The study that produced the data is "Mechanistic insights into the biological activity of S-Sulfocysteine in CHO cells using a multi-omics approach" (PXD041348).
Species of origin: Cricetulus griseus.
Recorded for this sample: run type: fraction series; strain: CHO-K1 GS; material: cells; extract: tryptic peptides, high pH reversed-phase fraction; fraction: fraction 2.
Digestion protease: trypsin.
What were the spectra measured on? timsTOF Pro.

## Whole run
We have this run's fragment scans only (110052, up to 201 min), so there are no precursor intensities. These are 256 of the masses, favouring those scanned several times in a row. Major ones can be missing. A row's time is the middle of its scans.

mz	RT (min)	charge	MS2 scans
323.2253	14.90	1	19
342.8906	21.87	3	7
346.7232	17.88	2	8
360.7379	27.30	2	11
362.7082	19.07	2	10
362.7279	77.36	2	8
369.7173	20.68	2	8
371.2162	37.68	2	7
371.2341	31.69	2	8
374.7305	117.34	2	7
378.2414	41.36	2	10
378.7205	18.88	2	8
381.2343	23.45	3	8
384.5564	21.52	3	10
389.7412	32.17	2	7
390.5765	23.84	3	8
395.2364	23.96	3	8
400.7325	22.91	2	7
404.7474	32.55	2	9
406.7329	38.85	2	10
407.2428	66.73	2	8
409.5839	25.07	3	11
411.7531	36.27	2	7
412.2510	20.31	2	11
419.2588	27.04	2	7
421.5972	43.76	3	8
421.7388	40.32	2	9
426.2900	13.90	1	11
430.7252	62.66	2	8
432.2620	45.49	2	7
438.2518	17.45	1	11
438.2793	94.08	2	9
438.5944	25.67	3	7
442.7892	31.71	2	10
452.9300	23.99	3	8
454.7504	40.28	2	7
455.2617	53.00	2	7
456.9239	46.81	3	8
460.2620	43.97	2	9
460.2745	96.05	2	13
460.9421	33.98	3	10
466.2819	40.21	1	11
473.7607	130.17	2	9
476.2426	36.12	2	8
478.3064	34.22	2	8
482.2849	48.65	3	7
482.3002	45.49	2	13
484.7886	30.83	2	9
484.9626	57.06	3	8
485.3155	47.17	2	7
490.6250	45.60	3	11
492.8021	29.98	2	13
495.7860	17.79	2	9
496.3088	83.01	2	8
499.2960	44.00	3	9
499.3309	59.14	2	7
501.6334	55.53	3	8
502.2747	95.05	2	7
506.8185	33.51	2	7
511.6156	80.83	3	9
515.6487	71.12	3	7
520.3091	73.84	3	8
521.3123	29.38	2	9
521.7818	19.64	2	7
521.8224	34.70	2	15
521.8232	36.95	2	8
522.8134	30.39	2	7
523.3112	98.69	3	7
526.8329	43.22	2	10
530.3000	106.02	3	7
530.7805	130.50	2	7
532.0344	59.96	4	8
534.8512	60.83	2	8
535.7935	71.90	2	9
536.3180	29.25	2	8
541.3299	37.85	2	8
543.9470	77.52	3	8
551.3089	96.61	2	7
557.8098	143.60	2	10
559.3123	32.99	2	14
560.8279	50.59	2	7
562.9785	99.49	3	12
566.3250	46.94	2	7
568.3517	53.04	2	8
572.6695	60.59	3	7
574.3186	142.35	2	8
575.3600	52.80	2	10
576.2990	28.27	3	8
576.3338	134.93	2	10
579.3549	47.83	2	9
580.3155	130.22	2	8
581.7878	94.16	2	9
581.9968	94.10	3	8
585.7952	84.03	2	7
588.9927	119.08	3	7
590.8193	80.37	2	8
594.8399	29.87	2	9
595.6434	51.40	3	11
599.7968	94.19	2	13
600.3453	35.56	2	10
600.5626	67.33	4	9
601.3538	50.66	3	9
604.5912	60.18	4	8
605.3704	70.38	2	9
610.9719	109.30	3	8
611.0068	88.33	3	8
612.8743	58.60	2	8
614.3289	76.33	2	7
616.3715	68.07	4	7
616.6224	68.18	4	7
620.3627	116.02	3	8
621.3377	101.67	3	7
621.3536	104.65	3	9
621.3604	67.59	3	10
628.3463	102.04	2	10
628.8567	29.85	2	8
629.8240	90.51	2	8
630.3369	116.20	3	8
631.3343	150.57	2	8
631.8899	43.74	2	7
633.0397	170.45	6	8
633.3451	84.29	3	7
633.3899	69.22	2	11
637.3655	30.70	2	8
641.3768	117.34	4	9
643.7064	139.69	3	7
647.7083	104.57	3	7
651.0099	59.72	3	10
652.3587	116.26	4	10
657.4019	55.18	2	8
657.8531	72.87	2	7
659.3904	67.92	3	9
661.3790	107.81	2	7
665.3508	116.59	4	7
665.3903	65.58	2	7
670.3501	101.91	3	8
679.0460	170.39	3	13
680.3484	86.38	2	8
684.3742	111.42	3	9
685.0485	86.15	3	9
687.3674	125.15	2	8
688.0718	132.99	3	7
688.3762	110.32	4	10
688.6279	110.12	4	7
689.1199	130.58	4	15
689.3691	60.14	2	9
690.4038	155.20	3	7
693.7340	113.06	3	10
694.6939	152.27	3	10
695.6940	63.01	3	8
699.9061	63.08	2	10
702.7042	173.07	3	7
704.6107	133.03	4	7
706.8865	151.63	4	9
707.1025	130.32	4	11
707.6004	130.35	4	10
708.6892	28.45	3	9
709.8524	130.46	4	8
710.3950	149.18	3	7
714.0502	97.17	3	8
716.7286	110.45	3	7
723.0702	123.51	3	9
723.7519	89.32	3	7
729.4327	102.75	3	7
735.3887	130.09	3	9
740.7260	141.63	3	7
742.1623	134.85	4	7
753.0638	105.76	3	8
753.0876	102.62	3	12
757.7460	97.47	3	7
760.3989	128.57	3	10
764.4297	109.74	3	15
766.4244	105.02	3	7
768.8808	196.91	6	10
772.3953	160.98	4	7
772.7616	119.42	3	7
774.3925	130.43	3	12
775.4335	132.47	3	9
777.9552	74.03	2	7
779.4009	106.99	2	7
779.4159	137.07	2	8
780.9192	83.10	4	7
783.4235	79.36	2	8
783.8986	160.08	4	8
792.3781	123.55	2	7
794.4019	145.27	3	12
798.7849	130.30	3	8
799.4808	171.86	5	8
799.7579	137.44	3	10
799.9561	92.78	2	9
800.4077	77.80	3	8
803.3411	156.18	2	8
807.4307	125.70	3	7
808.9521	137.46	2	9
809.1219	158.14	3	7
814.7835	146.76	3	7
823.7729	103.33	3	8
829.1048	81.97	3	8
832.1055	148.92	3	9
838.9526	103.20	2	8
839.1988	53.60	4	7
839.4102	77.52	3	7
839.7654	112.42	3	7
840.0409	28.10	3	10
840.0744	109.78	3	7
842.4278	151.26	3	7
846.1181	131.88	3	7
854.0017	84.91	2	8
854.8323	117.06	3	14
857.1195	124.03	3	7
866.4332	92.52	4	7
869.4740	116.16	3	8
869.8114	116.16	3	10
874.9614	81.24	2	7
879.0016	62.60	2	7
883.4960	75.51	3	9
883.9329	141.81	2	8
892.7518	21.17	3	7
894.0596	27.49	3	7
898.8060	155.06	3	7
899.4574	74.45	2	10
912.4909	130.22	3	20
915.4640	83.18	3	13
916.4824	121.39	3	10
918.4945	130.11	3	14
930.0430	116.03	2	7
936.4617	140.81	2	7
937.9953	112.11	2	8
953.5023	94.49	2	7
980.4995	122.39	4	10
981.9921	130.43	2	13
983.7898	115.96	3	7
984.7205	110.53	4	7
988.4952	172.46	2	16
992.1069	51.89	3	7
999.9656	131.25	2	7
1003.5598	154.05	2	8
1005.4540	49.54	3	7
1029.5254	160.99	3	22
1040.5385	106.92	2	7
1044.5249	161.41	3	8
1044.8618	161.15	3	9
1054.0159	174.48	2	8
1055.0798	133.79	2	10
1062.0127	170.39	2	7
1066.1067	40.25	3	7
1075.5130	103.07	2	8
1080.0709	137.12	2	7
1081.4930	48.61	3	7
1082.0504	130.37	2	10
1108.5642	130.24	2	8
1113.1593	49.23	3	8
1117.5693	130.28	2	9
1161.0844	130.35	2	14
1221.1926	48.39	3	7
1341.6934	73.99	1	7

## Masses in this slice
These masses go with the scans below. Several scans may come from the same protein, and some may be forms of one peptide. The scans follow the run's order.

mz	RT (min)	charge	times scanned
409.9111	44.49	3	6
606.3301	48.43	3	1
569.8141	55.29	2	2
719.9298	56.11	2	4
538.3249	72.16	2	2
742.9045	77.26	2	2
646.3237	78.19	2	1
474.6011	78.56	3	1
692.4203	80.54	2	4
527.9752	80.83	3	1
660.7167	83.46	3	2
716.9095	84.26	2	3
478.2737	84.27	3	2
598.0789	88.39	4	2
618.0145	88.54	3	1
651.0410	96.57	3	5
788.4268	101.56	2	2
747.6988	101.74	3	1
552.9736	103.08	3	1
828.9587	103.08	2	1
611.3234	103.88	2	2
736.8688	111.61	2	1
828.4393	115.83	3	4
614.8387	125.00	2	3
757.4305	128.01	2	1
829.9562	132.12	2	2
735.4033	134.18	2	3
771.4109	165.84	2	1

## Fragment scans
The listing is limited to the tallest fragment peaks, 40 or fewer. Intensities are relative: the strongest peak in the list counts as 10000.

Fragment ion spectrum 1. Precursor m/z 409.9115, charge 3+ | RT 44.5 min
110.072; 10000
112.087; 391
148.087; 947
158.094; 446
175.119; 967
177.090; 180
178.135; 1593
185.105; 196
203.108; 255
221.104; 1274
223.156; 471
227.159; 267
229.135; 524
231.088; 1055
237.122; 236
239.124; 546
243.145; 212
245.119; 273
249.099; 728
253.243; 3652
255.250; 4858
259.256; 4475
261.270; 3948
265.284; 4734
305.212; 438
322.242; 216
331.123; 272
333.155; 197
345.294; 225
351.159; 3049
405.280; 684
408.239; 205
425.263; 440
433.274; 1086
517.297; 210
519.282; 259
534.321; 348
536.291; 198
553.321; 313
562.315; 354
Interpreted peaks: y1 at 175.119 | y3 at 425.263 | y4 at 553.321 | b1 at 433.274 | b2 at 562.315 | y1-NH3 at 158.094 | y3-NH3 at 408.239 | y4-NH3 at 536.291 | a1 at 405.280 | a2 at 534.321 | imm(H) at 110.072 | imm(R-NH3) at 112.087 | tag ion at 305.212
Peptide: (+304.21)-QEIQHLR
ID confidence: 50%
Alternatives: (+304.21)-QELQHIR - 50%
Mass alone cannot separate the I and L versions.

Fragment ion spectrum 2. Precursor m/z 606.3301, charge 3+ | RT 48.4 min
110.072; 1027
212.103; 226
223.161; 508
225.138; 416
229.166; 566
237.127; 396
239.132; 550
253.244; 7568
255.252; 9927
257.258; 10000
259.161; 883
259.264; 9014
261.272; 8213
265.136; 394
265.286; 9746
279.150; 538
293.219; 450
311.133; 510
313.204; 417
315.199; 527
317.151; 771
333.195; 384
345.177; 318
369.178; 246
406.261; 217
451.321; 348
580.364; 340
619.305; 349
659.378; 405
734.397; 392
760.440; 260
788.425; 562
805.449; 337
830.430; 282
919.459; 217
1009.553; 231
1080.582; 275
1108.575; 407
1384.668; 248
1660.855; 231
Interpreted peaks: y1 at 451.321 | y2 at 580.364 | b1 at 406.261 | b4 at 805.449 | b7 at 1108.575 | b8^2+ at 619.305 | b3-NH3 at 659.378 | b4-NH3 at 788.425 | b5-NH3 at 919.459 | a7 at 1080.582
Peptide: (+304.21)-TRNEMTAEEK(+304.21)
ID confidence: 90%

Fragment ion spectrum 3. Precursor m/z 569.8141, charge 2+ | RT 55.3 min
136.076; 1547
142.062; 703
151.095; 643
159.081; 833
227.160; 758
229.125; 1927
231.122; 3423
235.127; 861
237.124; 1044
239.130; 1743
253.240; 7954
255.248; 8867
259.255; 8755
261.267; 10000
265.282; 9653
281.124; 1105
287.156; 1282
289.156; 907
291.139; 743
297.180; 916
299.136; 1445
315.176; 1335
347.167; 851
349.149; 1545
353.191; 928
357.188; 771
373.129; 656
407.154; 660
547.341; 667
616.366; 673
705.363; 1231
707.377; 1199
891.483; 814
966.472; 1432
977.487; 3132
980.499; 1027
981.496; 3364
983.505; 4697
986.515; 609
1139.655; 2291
Interpreted peaks: y6 at 705.363 | y6^2+ at 353.191 | b2 at 547.341 | b3 at 707.377
Peptide: (+304.21)-EIC(+57.02)AVSR
ID confidence: 90%

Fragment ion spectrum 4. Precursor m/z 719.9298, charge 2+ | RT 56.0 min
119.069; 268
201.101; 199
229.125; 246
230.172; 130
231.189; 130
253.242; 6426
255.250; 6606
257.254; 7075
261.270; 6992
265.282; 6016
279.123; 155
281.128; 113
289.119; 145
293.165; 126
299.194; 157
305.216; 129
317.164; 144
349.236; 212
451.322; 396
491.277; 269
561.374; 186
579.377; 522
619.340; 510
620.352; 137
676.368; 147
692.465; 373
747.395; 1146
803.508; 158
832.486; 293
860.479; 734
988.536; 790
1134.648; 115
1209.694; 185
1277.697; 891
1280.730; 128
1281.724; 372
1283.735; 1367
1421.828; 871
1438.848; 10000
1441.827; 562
Interpreted peaks: y1 at 451.322 | y2 at 579.377 | y3 at 692.465 | b2 at 491.277 | b3 at 619.340 | b4 at 747.395 | b5 at 860.479 | b6 at 988.536 | a5 at 832.486 | p at 1438.848 | tag ion at 305.216
Peptide: (+304.21)-GEQQIQK(+304.21)
ID confidence: 90%

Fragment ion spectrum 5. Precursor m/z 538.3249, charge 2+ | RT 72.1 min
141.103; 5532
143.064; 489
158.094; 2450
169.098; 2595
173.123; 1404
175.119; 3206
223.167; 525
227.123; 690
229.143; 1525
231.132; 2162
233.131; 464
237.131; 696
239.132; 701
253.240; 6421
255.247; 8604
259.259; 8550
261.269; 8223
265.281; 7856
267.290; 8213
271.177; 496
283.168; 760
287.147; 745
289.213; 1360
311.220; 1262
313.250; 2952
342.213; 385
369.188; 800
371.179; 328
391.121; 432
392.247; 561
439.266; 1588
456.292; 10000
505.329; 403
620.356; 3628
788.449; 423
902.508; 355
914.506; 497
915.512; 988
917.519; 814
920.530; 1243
Interpreted peaks: y1 at 175.119 | y4 at 456.292 | b1 at 392.247 | b2 at 505.329 | b3 at 620.356 | y1-NH3 at 158.094 | y4-NH3 at 439.266
Peptide: (+304.21)-SLDALPR
ID confidence: 80%
Alternatives: (+304.21)-SLDAPLR - 5%; another sequence or form - 15%
These differ by one swap of neighbours.

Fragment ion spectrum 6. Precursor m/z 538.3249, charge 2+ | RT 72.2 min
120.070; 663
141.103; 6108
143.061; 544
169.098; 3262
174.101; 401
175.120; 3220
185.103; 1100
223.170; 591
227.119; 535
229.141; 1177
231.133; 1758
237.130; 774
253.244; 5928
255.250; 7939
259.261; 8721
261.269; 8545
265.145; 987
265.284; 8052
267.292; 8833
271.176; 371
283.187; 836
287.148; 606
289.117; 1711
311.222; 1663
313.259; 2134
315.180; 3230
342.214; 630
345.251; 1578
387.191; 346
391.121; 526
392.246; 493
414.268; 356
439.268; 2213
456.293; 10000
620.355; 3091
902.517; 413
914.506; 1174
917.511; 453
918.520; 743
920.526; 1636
Interpreted peaks: y1 at 175.120 | y4 at 456.293 | b1 at 392.246 | b3 at 620.355 | y4-NH3 at 439.268
Peptide: (+304.21)-SLDALPR
ID confidence: 55%
Alternatives: another sequence or form - 45%

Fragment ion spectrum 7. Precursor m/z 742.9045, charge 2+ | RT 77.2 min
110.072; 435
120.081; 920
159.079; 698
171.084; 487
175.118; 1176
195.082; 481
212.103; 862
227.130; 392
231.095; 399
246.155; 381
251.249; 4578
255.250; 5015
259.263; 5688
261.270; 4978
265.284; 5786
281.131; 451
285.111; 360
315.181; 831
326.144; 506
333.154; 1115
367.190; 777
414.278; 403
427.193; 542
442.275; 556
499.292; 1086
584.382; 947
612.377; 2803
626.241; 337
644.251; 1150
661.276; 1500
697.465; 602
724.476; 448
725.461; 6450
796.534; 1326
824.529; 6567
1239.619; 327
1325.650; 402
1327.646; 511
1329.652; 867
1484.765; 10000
Interpreted peaks: y6 at 661.276 | b1 at 442.275 | b2 at 499.292 | b3 at 612.377 | b4 at 725.461 | b5 at 824.529 | y6-NH3 at 644.251 | a1 at 414.278 | a3 at 584.382 | a4 at 697.465 | a5 at 796.534 | PNN internal at 326.144 | PNNT internal at 427.193 | imm(H) at 110.072
Peptide: (+304.21)-HGLLVPNNTTD
ID confidence: 99%

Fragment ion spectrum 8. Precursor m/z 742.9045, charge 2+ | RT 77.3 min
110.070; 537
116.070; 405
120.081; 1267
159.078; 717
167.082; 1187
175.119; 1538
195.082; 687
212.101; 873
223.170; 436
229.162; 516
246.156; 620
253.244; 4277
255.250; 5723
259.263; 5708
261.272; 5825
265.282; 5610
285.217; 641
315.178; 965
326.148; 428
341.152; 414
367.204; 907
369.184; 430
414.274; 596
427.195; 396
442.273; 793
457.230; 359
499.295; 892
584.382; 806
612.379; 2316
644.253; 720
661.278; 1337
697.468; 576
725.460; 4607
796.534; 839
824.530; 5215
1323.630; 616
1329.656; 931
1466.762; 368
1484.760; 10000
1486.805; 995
The same precursor as scan 7 and at about the same time. Shared peaks include that scan's b1, b2, b3, b4, b5 and y6.
Interpreted peaks: y6 at 661.278 | b1 at 442.273 | b2 at 499.295 | b3 at 612.379 | b4 at 725.460 | b5 at 824.530 | y6-NH3 at 644.253 | a1 at 414.274 | a3 at 584.382 | a4 at 697.468 | a5 at 796.534 | PNN internal at 326.148 | PNNT internal at 427.195 | imm(H) at 110.070
Peptide: (+304.21)-HGLLVPNNTTD
ID confidence: 99%

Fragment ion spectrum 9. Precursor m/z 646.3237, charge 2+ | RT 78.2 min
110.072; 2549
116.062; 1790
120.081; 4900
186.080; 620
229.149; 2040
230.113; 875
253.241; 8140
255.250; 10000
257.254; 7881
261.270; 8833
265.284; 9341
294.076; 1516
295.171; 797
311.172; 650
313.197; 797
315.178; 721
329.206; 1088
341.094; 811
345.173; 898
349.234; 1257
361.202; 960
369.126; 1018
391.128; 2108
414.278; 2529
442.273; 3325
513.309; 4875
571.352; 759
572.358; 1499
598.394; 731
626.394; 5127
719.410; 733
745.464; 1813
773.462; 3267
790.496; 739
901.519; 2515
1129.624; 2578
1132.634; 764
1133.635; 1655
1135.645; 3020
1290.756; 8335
Interpreted peaks: y2 at 294.076 | y3 at 391.128 | b1 at 442.273 | b2 at 513.309 | b3 at 626.394 | b4 at 773.462 | b5 at 901.519 | a1 at 414.278 | a3 at 598.394 | a4 at 745.464 | imm(H) at 110.072 | imm(F) at 120.081
Peptide: (+304.21)-HALFQPC(+57.02)D
ID confidence: 99%

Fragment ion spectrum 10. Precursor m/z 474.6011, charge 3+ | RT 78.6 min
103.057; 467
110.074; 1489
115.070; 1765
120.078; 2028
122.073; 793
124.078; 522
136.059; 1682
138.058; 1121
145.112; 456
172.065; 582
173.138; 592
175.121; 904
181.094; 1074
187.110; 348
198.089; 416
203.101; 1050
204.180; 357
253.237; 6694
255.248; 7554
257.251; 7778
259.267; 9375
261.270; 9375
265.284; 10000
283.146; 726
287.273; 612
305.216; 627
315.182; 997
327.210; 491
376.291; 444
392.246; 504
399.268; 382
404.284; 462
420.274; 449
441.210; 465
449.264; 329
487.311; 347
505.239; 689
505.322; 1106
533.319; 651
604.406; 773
Interpreted peaks: y1 at 175.121 | y4 at 505.239 | b1 at 404.284 | b2 at 505.322 | b3 at 604.406 | b2-H2O at 487.311 | a1 at 376.291 | tag ion at 305.216
Peptide: (+304.21)-VTVVDVNESR
ID confidence: 90%

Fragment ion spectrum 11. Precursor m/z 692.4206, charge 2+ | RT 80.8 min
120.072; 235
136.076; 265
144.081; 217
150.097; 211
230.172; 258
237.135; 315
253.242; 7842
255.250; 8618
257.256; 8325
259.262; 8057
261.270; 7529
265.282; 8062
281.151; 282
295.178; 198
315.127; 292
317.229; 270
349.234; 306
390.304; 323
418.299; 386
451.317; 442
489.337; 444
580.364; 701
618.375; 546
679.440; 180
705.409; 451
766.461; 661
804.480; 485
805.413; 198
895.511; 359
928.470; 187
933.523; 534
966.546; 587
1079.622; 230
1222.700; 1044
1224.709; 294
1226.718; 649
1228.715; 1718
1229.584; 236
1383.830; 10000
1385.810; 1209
Interpreted peaks: y1 at 451.317 | y2 at 580.364 | y3 at 679.440 | y4 at 766.461 | y5 at 895.511 | y6 at 966.546 | b1 at 418.299 | b2 at 489.337 | b3 at 618.375 | b4 at 705.409 | b5 at 804.480 | b6 at 933.523 | a1 at 390.304 | p at 1383.830
Peptide: (+304.21)-LAESVEK(+304.21)
ID confidence: 90%

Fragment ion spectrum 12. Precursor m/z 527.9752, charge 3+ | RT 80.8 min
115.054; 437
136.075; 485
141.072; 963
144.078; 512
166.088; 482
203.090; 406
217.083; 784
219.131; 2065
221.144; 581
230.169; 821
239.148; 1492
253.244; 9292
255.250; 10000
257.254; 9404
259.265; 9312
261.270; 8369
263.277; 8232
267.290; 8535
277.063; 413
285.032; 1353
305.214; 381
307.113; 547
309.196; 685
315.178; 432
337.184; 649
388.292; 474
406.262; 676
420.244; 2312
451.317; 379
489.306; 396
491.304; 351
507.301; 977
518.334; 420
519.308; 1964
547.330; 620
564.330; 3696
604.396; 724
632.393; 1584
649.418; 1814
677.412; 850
Interpreted peaks: y1 at 451.317 | b1 at 420.244 | b2 at 519.308 | b3 at 632.393 | a3 at 604.396 | tag ion at 305.214
Peptide: (+304.21)-DVLVNGDNK(+304.21)
ID confidence: 90%

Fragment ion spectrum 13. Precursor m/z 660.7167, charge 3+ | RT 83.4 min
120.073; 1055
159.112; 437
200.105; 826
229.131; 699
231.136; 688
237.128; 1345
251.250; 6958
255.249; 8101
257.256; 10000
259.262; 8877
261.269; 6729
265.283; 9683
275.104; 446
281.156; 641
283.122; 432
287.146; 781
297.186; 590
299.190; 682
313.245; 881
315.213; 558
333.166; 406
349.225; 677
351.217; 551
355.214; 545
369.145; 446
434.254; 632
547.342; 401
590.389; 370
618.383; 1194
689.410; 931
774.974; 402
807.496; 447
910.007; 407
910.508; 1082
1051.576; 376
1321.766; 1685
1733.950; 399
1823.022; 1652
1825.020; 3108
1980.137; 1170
Interpreted peaks: y4 at 807.496 | b1 at 434.254 | b2 at 547.342 | b4 at 689.410 | p at 1980.137
Peptide: (+304.21)-ELAAQLNEEAK(+304.21)R
ID confidence: 90%

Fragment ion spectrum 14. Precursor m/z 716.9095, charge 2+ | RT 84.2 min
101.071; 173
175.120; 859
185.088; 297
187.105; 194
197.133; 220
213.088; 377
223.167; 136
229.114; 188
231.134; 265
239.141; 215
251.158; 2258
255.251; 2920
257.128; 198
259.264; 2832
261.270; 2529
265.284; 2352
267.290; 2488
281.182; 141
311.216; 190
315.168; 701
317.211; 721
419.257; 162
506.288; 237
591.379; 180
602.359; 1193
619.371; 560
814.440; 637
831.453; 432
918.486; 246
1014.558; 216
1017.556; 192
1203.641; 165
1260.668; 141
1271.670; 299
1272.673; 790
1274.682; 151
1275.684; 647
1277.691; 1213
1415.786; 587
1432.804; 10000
Interpreted peaks: y1 at 175.120 | y5 at 602.359 | y7 at 814.440 | y9 at 1014.558 | b1 at 419.257 | b2 at 506.288 | b3 at 619.371 | b5 at 831.453 | b6 at 918.486 | b7 at 1017.556 | a3 at 591.379 | p at 1432.804 | imm(Q) at 101.071
Peptide: (+304.21)-NSLPDSVQIR
ID confidence: 90%

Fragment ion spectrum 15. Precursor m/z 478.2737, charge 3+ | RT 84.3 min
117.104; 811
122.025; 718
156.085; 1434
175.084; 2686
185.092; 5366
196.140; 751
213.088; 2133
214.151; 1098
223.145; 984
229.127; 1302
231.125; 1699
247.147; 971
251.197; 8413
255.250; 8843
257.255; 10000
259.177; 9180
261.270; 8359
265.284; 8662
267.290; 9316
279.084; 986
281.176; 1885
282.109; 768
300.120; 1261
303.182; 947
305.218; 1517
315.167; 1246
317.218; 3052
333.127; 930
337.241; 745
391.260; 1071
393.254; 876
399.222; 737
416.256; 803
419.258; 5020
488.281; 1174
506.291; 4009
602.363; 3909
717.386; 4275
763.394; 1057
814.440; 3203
Same neutral mass as scan 14, in a different charge state and at about the same time. Recurring here: scan 14's b1, b2, y5 and y7.
Interpreted peaks: y3 at 416.256 | y5 at 602.363 | y6 at 717.386 | y7 at 814.440 | b1 at 419.258 | b2 at 506.291 | b2-H2O at 488.281 | a1 at 391.260
Peptide: (+304.21)-NSLPDSVQIR
ID confidence: 99%

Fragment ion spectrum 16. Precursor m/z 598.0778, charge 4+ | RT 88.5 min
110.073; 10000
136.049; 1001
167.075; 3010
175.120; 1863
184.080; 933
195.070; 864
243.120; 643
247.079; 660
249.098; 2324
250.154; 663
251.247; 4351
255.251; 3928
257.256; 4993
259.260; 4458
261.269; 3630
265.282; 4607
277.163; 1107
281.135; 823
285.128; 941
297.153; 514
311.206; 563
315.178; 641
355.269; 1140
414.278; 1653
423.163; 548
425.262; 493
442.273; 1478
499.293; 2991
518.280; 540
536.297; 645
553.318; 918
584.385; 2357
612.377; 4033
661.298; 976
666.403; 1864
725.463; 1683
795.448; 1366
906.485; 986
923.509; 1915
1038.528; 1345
Relative to scan 7, this peptide measures about 904.49 Da heavier. Shared peaks include that scan's b1, b2, b3 and b4.
Interpreted peaks: y1 at 175.120 | y3 at 425.262 | y4 at 553.318 | y4^2+ at 277.163 | y5 at 666.403 | y6 at 795.448 | y7 at 923.509 | y8 at 1038.528 | b1 at 442.273 | b2 at 499.293 | b2^2+ at 250.154 | b3 at 612.377 | b4 at 725.463 | y4-NH3 at 536.297 | y7-NH3 at 906.485 | a1 at 414.278 | a3 at 584.385 | imm(H) at 110.073
Peptide: (+304.21)-HGLLVPNNTTDQELQHIR
ID confidence: 99%

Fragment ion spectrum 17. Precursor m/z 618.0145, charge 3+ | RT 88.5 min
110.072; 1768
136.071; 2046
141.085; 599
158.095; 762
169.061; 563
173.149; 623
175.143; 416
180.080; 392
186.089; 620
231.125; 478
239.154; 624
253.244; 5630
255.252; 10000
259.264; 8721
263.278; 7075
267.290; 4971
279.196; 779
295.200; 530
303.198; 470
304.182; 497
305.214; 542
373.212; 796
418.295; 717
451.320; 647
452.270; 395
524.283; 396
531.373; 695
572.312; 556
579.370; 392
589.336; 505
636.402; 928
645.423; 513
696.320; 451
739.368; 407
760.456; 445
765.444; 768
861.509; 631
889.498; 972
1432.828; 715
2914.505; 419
Interpreted peaks: y1 at 451.320 | y2 at 579.370 | y3 at 636.402 | y4 at 765.444 | b1 at 418.295 | b2 at 531.373 | b4 at 645.423 | b5 at 760.456 | b6 at 889.498 | tag ion at 305.214
Peptide: (+304.21)-LIGGDETPEGQK(+304.21)
ID confidence: 90%

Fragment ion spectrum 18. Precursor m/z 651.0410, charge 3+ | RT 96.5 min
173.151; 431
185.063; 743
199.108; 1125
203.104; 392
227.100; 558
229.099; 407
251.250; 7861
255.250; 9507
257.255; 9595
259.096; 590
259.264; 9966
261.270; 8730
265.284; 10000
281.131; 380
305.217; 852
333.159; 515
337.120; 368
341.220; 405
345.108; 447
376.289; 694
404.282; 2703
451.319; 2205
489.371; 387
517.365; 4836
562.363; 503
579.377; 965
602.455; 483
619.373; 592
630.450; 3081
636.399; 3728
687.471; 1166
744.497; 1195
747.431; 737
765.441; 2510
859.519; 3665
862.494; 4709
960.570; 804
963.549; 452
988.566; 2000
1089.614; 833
Against scan 17, the neutral mass is about 99.08 Da heavier. Recurring here: that scan's y1, y2, y3 and y4. Moved by the same mass: scan 17's b1 to 517.365 (b2 here), b2 to 630.450 (b3 here), b4 to 744.497 (b5 here), b5 to 859.519 (b6 here), b6 to 988.566 (b7 here).
Interpreted peaks: y1 at 451.319 | y2 at 579.377 | y3 at 636.399 | y4 at 765.441 | y5 at 862.494 | y6 at 963.549 | b1 at 404.282 | b2 at 517.365 | b3 at 630.450 | b4 at 687.471 | b5 at 744.497 | b6 at 859.519 | b7 at 988.566 | b8 at 1089.614 | y3-NH3 at 619.373 | y4-H2O at 747.431 | a1 at 376.289 | a2 at 489.371 | a3 at 602.455 | a7 at 960.570 | LIGG internal at 341.220
Peptide: (+304.21)-VLIGGDETPEGQK(+304.21)
ID confidence: 99%

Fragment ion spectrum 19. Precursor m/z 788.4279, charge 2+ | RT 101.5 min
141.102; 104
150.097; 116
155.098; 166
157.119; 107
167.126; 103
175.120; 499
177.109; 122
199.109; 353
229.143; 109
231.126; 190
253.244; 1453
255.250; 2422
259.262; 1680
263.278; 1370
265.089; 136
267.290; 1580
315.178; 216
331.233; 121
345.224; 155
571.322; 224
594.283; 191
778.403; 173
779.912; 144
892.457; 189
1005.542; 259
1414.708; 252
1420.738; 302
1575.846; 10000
Interpreted peaks: y1 at 175.120 | y3 at 345.224 | y5 at 571.322 | b2 at 594.283 | b4 at 778.403 | b5 at 892.457 | b6 at 1005.542 | p-NH3^2+ at 779.912 | p at 1575.846
Peptide: (+304.21)-C(+57.02)EALNLPEVAR
ID confidence: 90%

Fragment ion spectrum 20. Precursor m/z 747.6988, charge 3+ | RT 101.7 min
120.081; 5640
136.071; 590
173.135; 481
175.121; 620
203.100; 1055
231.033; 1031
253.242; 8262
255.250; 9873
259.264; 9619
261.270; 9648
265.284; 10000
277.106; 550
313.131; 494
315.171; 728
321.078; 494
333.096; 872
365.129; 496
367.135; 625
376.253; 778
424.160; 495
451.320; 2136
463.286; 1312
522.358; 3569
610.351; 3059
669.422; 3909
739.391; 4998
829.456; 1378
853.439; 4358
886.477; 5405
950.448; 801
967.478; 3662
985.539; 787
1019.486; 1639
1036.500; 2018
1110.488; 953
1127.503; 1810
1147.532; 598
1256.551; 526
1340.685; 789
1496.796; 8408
Interpreted peaks: y1 at 451.320 | y2 at 522.358 | y3 at 669.422 | y4 at 829.456 | y5 at 886.477 | y6 at 985.539 | b1 at 376.253 | b2 at 463.286 | b3 at 610.351 | b4 at 739.391 | b5 at 853.439 | b6 at 967.478 | b7 at 1127.503 | b8 at 1256.551 | b6-NH3 at 950.448 | b7-NH3 at 1110.488 | GC(+57.02)F internal at 365.129 | imm(F) at 120.081
Peptide: (+304.21)-ASFENNC(+57.02)EVGC(+57.02)FAK(+304.21)
ID confidence: 99%

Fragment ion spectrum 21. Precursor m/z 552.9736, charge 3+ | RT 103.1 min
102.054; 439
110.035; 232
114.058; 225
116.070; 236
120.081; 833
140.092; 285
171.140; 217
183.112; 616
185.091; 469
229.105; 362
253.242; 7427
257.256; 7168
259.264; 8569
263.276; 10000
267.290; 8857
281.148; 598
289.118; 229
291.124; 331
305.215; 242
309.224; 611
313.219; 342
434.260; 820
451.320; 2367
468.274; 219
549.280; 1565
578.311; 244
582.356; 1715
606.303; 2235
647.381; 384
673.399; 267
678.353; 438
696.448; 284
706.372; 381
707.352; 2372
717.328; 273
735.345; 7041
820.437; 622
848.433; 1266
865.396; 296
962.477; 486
Interpreted peaks: y1 at 451.320 | y2 at 582.356 | b1 at 434.260 | b2 at 549.280 | b3 at 606.303 | b4 at 735.345 | b5 at 848.433 | b6 at 962.477 | b4-H2O at 717.328 | a3 at 578.311 | a4 at 707.352 | a5 at 820.437 | imm(E) at 102.054 | tag ion at 305.215
Peptide: (+304.21)-EDGELNLMK(+304.21)
ID confidence: 99%

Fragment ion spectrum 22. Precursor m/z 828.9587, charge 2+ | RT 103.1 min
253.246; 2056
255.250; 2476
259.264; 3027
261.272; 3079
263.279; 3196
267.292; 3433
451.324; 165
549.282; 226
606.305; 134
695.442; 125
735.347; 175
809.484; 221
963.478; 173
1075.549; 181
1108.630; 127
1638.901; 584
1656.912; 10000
The same neutral mass as scan 21, in a different charge state and at about the same time. Shared peaks include scan 21's b2, b3, b4 and y1.
Interpreted peaks: y1 at 451.324 | y3 at 695.442 | y4 at 809.484 | y7 at 1108.630 | b2 at 549.282 | b3 at 606.305 | b4 at 735.347 | b7 at 1075.549 | p at 1656.912
Peptide: (+304.21)-EDGELNLMK(+304.21)
ID confidence: 90%

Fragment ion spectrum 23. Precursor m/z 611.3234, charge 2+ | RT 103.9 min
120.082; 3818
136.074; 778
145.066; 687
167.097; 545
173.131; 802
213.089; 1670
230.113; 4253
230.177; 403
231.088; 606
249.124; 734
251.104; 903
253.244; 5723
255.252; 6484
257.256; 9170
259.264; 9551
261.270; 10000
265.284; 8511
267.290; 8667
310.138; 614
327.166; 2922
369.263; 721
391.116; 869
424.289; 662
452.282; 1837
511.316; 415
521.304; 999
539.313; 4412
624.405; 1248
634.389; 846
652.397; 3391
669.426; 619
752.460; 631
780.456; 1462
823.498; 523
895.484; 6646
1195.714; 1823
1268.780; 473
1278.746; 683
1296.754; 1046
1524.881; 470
Interpreted peaks: y2 at 230.113 | y3 at 327.166 | b1 at 452.282 | b2 at 539.313 | b3 at 652.397 | b4 at 780.456 | b5 at 895.484 | y2-NH3 at 213.089 | y3-NH3 at 310.138 | b2-H2O at 521.304 | b3-H2O at 634.389 | a1 at 424.289 | a2 at 511.316 | a3 at 624.405 | a4 at 752.460 | imm(F) at 120.082
Peptide: (+304.21)-FSLQDPPN
ID confidence: 99%

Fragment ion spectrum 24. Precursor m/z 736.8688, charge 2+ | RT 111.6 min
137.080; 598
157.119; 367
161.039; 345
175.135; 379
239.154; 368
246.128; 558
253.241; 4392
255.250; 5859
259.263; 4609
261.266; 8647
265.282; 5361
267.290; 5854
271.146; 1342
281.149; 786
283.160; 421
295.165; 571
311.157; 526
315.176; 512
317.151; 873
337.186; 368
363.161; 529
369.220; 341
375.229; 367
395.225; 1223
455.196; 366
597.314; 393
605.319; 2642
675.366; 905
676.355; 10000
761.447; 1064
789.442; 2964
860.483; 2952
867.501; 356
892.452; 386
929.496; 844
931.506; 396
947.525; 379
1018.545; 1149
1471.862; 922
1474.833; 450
Interpreted peaks: y2 at 295.165 | y3 at 455.196 | b3 at 605.319 | b4 at 676.355 | b5 at 789.442 | b6 at 860.483 | b7 at 947.525 | b8 at 1018.545 | b7-H2O at 929.496 | a5 at 761.447
Peptide: (+304.21)-ANDAIASAC(+57.02)LY
ID confidence: 99%

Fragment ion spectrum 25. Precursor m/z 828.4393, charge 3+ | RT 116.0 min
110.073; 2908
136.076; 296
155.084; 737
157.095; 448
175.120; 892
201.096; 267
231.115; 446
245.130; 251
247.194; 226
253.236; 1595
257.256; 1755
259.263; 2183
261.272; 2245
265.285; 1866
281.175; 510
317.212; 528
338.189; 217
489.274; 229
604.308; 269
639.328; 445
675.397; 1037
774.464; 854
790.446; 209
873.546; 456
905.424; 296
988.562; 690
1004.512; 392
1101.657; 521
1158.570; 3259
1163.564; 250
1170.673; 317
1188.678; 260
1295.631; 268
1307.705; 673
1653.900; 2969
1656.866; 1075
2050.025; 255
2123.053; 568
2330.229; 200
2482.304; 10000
Interpreted peaks: y1 at 175.120 | y4 at 489.274 | y5 at 604.308 | y8 at 905.424 | y9 at 1004.512 | y11 at 1158.570 | y12 at 1295.631 | y19 at 2050.025 | b3 at 675.397 | b4 at 774.464 | b5 at 873.546 | b6 at 988.562 | b7 at 1101.657 | b8 at 1188.678 | b17 at 2123.053 | y12-H2O^2+ at 639.328 | b8-H2O at 1170.673 | b9-H2O at 1307.705 | imm(H) at 110.073
Peptide: (+304.21)-EQIVVDLSHPGVSVDDQVSR
ID confidence: 99%

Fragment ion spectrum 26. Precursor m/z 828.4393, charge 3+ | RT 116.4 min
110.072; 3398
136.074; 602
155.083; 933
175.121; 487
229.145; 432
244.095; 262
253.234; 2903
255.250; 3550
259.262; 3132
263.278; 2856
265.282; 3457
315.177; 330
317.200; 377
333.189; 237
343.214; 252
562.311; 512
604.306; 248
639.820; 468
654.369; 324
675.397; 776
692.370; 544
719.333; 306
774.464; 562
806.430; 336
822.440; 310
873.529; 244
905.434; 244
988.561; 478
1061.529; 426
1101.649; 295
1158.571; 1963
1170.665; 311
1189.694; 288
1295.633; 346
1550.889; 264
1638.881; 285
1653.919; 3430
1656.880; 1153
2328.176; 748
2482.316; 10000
Same precursor as scan 25 and at about the same time. Recurring here: that scan's b5, b6, b7, y1, y5, y8, y11 and y12.
Interpreted peaks: y1 at 175.121 | y5 at 604.306 | y6 at 719.333 | y8 at 905.434 | y10 at 1061.529 | y11 at 1158.571 | y12 at 1295.633 | b2 at 562.311 | b3 at 675.397 | b4 at 774.464 | b5 at 873.529 | b6 at 988.561 | b7 at 1101.649 | y3-H2O at 343.214 | b8-H2O at 1170.665 | b9-H2O^2+ at 654.369 | p-H2O^3+ at 822.440 | imm(H) at 110.072
Peptide: (+304.21)-EQIVVDLSHPGVSVDDQVSR
ID confidence: 99%

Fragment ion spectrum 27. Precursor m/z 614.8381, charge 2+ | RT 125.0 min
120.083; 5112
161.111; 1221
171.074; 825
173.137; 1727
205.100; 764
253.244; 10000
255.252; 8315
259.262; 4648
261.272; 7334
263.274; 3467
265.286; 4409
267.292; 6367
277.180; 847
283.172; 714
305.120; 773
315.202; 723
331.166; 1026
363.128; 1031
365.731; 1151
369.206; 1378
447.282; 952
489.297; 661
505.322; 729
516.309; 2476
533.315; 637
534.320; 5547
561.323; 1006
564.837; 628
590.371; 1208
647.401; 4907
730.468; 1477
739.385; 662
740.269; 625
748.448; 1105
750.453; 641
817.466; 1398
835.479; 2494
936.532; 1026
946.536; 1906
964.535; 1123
Interpreted peaks: b2 at 447.282 | b3 at 534.320 | b4 at 647.401 | b5 at 748.448 | b6 at 835.479 | b7 at 964.535 | b3-H2O at 516.309 | b6-H2O at 817.466 | a7 at 936.532 | imm(F) at 120.083
Peptide: (+304.21)-AASITSEVF
ID confidence: 99%

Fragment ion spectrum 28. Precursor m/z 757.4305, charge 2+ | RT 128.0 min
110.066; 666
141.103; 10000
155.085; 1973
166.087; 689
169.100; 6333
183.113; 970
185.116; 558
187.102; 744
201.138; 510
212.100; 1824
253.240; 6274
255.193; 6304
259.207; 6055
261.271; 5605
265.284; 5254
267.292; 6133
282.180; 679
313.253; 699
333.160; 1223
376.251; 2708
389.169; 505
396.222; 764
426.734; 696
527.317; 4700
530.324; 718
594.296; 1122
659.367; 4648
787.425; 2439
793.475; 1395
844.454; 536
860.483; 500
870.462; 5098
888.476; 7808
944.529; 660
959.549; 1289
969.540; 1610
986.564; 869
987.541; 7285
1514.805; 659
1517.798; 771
Interpreted peaks: y5 at 527.317 | b1 at 376.251 | b3 at 530.324 | b4 at 659.367 | b5 at 787.425 | b6 at 888.476 | b7 at 987.541 | b6-H2O at 870.462 | a6 at 860.483 | a7 at 959.549 | PAL internal at 282.180 | PALN internal at 396.222
Peptide: (+304.21)-APGEQTVPALNL
ID confidence: 99%

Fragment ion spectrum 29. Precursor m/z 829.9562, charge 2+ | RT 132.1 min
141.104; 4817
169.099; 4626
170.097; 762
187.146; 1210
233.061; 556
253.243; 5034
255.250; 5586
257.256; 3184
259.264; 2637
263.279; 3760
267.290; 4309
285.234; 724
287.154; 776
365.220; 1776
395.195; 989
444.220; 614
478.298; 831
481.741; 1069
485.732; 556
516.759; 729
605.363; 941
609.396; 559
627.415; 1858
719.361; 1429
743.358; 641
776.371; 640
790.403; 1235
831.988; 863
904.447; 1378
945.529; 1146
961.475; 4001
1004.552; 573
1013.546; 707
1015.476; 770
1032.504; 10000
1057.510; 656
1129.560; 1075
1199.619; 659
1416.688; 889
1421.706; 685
Interpreted peaks: y6 at 627.415 | b4 at 719.361 | b5 at 790.403 | b6 at 904.447 | b7 at 961.475 | b8 at 1032.504 | b9 at 1129.560 | y6-H2O at 609.396 | b8-NH3 at 1015.476
Peptide: (+304.21)-GNENANGAPAITLL
ID confidence: 85%
Alternatives: another sequence or form - 15%

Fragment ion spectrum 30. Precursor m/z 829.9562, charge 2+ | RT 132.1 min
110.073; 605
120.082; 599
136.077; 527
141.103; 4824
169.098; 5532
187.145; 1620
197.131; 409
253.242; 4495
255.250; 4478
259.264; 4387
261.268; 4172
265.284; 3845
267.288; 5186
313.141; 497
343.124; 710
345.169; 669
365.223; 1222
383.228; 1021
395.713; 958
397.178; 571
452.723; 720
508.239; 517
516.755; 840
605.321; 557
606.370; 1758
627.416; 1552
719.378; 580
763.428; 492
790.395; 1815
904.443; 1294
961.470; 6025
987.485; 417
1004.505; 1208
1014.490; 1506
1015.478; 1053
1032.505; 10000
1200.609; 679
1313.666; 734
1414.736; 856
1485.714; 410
The same precursor as scan 29 and at about the same time. The peaks in common include that scan's b4, b5, b6, b7, b8 and y6.
Interpreted peaks: y6 at 627.416 | b3 at 605.321 | b4 at 719.378 | b5 at 790.395 | b6 at 904.443 | b7 at 961.470 | b8 at 1032.505 | b10 at 1200.609 | b11 at 1313.666 | b12 at 1414.736 | b8-H2O at 1014.490 | b8-NH3 at 1015.478 | a8 at 1004.505 | PAIT internal at 383.228
Peptide: (+304.21)-GNENANGAPAITLL
ID confidence: 99%

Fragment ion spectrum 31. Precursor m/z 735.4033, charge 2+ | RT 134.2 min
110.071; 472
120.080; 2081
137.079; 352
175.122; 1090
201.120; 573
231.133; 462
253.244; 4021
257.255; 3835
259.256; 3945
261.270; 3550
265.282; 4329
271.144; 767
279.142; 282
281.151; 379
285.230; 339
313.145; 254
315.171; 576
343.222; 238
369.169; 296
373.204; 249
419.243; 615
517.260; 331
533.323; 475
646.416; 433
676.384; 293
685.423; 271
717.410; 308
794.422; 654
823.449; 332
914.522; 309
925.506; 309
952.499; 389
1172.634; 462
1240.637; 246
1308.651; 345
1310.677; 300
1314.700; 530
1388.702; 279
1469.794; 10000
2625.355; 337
Interpreted peaks: y1 at 175.122 | y3 at 419.243 | y6 at 794.422 | b3 at 676.384 | b4 at 823.449 | b5 at 952.499 | y5-H2O^2+ at 315.171 | p at 1469.794 | imm(F) at 120.080
Peptide: (+304.21)-ELEFEVPFR
ID confidence: 55%
Alternatives: another sequence or form - 45%

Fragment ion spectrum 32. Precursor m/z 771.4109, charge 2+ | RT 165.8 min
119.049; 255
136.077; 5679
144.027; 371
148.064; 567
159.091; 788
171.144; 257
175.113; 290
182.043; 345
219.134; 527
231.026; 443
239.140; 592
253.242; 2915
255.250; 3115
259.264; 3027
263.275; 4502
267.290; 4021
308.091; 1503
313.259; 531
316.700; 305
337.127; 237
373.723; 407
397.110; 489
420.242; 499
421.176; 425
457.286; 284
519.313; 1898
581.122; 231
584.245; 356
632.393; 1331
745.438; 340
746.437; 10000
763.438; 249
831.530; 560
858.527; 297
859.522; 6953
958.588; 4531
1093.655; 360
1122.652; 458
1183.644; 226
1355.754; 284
Interpreted peaks: y2 at 308.091 | y3 at 421.176 | y4 at 584.245 | b1 at 420.242 | b2 at 519.313 | b3 at 632.393 | b4 at 746.437 | b5 at 859.522 | b6 at 958.588 | a5 at 831.530 | imm(Y) at 136.077
Peptide: (+304.21)-DVLNLVYLC(+57.02)E
ID confidence: 99%

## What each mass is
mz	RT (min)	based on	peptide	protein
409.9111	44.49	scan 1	(+304.21)-QEIQHLR (I or L uncertain)	Eif6
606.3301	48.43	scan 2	(+304.21)-TRNEMTAEEK(+304.21)	Supt16h
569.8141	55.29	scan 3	(+304.21)-EIC(+57.02)AVSR	Transcription initiation factor IIB (A0A061IKM0)
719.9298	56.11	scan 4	(+304.21)-GEQQIQK(+304.21)	Supt16h
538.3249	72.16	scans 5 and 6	(+304.21)-SLDALPR (uncertain)	Transcription initiation factor IIB (A0A061IKM0), if the peptide is right
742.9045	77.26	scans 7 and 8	(+304.21)-HGLLVPNNTTD	Eif6
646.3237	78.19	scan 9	(+304.21)-HALFQPC(+57.02)D	Supt16h
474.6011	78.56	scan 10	(+304.21)-VTVVDVNESR	UDP-glucose 6-dehydrogenase (A0A8C2MC28)
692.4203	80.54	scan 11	(+304.21)-LAESVEK(+304.21)	Supt16h
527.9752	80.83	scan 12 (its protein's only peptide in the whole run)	(+304.21)-DVLVNGDNK(+304.21)	Cdc42bpa (rests on one peptide)
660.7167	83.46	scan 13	(+304.21)-ELAAQLNEEAK(+304.21)R	Supt16h
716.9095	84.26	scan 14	(+304.21)-NSLPDSVQIR	Eif6
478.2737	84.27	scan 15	(+304.21)-NSLPDSVQIR	Eif6
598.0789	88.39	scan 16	(+304.21)-HGLLVPNNTTDQELQHIR	Eif6
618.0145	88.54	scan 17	(+304.21)-LIGGDETPEGQK(+304.21)	UDP-glucose 6-dehydrogenase (A0A8C2MC28)
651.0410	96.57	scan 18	(+304.21)-VLIGGDETPEGQK(+304.21)	UDP-glucose 6-dehydrogenase (A0A8C2MC28)
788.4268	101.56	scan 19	(+304.21)-C(+57.02)EALNLPEVAR	UDP-glucose 6-dehydrogenase (A0A8C2MC28)
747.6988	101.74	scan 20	(+304.21)-ASFENNC(+57.02)EVGC(+57.02)FAK(+304.21)	Eif6
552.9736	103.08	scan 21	(+304.21)-EDGELNLMK(+304.21)	Supt16h
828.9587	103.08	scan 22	(+304.21)-EDGELNLMK(+304.21)	Supt16h
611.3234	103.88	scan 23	(+304.21)-FSLQDPPN	UDP-glucose 6-dehydrogenase (A0A8C2MC28)
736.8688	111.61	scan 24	(+304.21)-ANDAIASAC(+57.02)LY	Transcription initiation factor IIB (A0A061IKM0)
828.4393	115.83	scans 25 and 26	(+304.21)-EQIVVDLSHPGVSVDDQVSR	UDP-glucose 6-dehydrogenase (A0A8C2MC28)
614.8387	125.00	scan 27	(+304.21)-AASITSEVF	Supt16h
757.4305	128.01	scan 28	(+304.21)-APGEQTVPALNL	Supt16h
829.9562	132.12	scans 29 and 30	(+304.21)-GNENANGAPAITLL	Supt16h
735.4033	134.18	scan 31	(+304.21)-ELEFEVPFR (uncertain)	Supt16h, if the peptide is right
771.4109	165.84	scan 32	(+304.21)-DVLNLVYLC(+57.02)E	UDP-glucose 6-dehydrogenase (A0A8C2MC28)

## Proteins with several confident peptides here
- Scans 1, 7, 8, 14, 15, 16 and 20: 5 peptides of Eukaryotic translation initiation factor 6 (Eif6, G3HAQ2). These scans cover residues 5-18 and 68-95 of its 245 residues.
- Scans 2, 4, 9, 11, 13, 21, 22, 27, 28, 29 and 30: 9 peptides of FACT complex subunit (Supt16h, A0A8C2M120). These scans cover residues 93-106, 176-184, 186-194, 217-223, 464-473, 480-491, 498-504, 607-618 and 706-713 of its 1047 residues. Scan 31 may belong here too.
- Scans 3 and 24: 2 peptides of Transcription initiation factor IIB (H671_1g3262, A0A061IKM0). These scans cover residues 182-192 and 206-212 of its 343 residues. Scans 5 and 6 may belong here too.
- Scans 10, 17, 18, 19, 23, 25, 26 and 32: 7 peptides of UDP-glucose 6-dehydrogenase (LOC100770435, A0A8C2MC28). These scans cover residues 32-41, 178-190, 280-298, 374-393 and 481-488 of its 493 residues.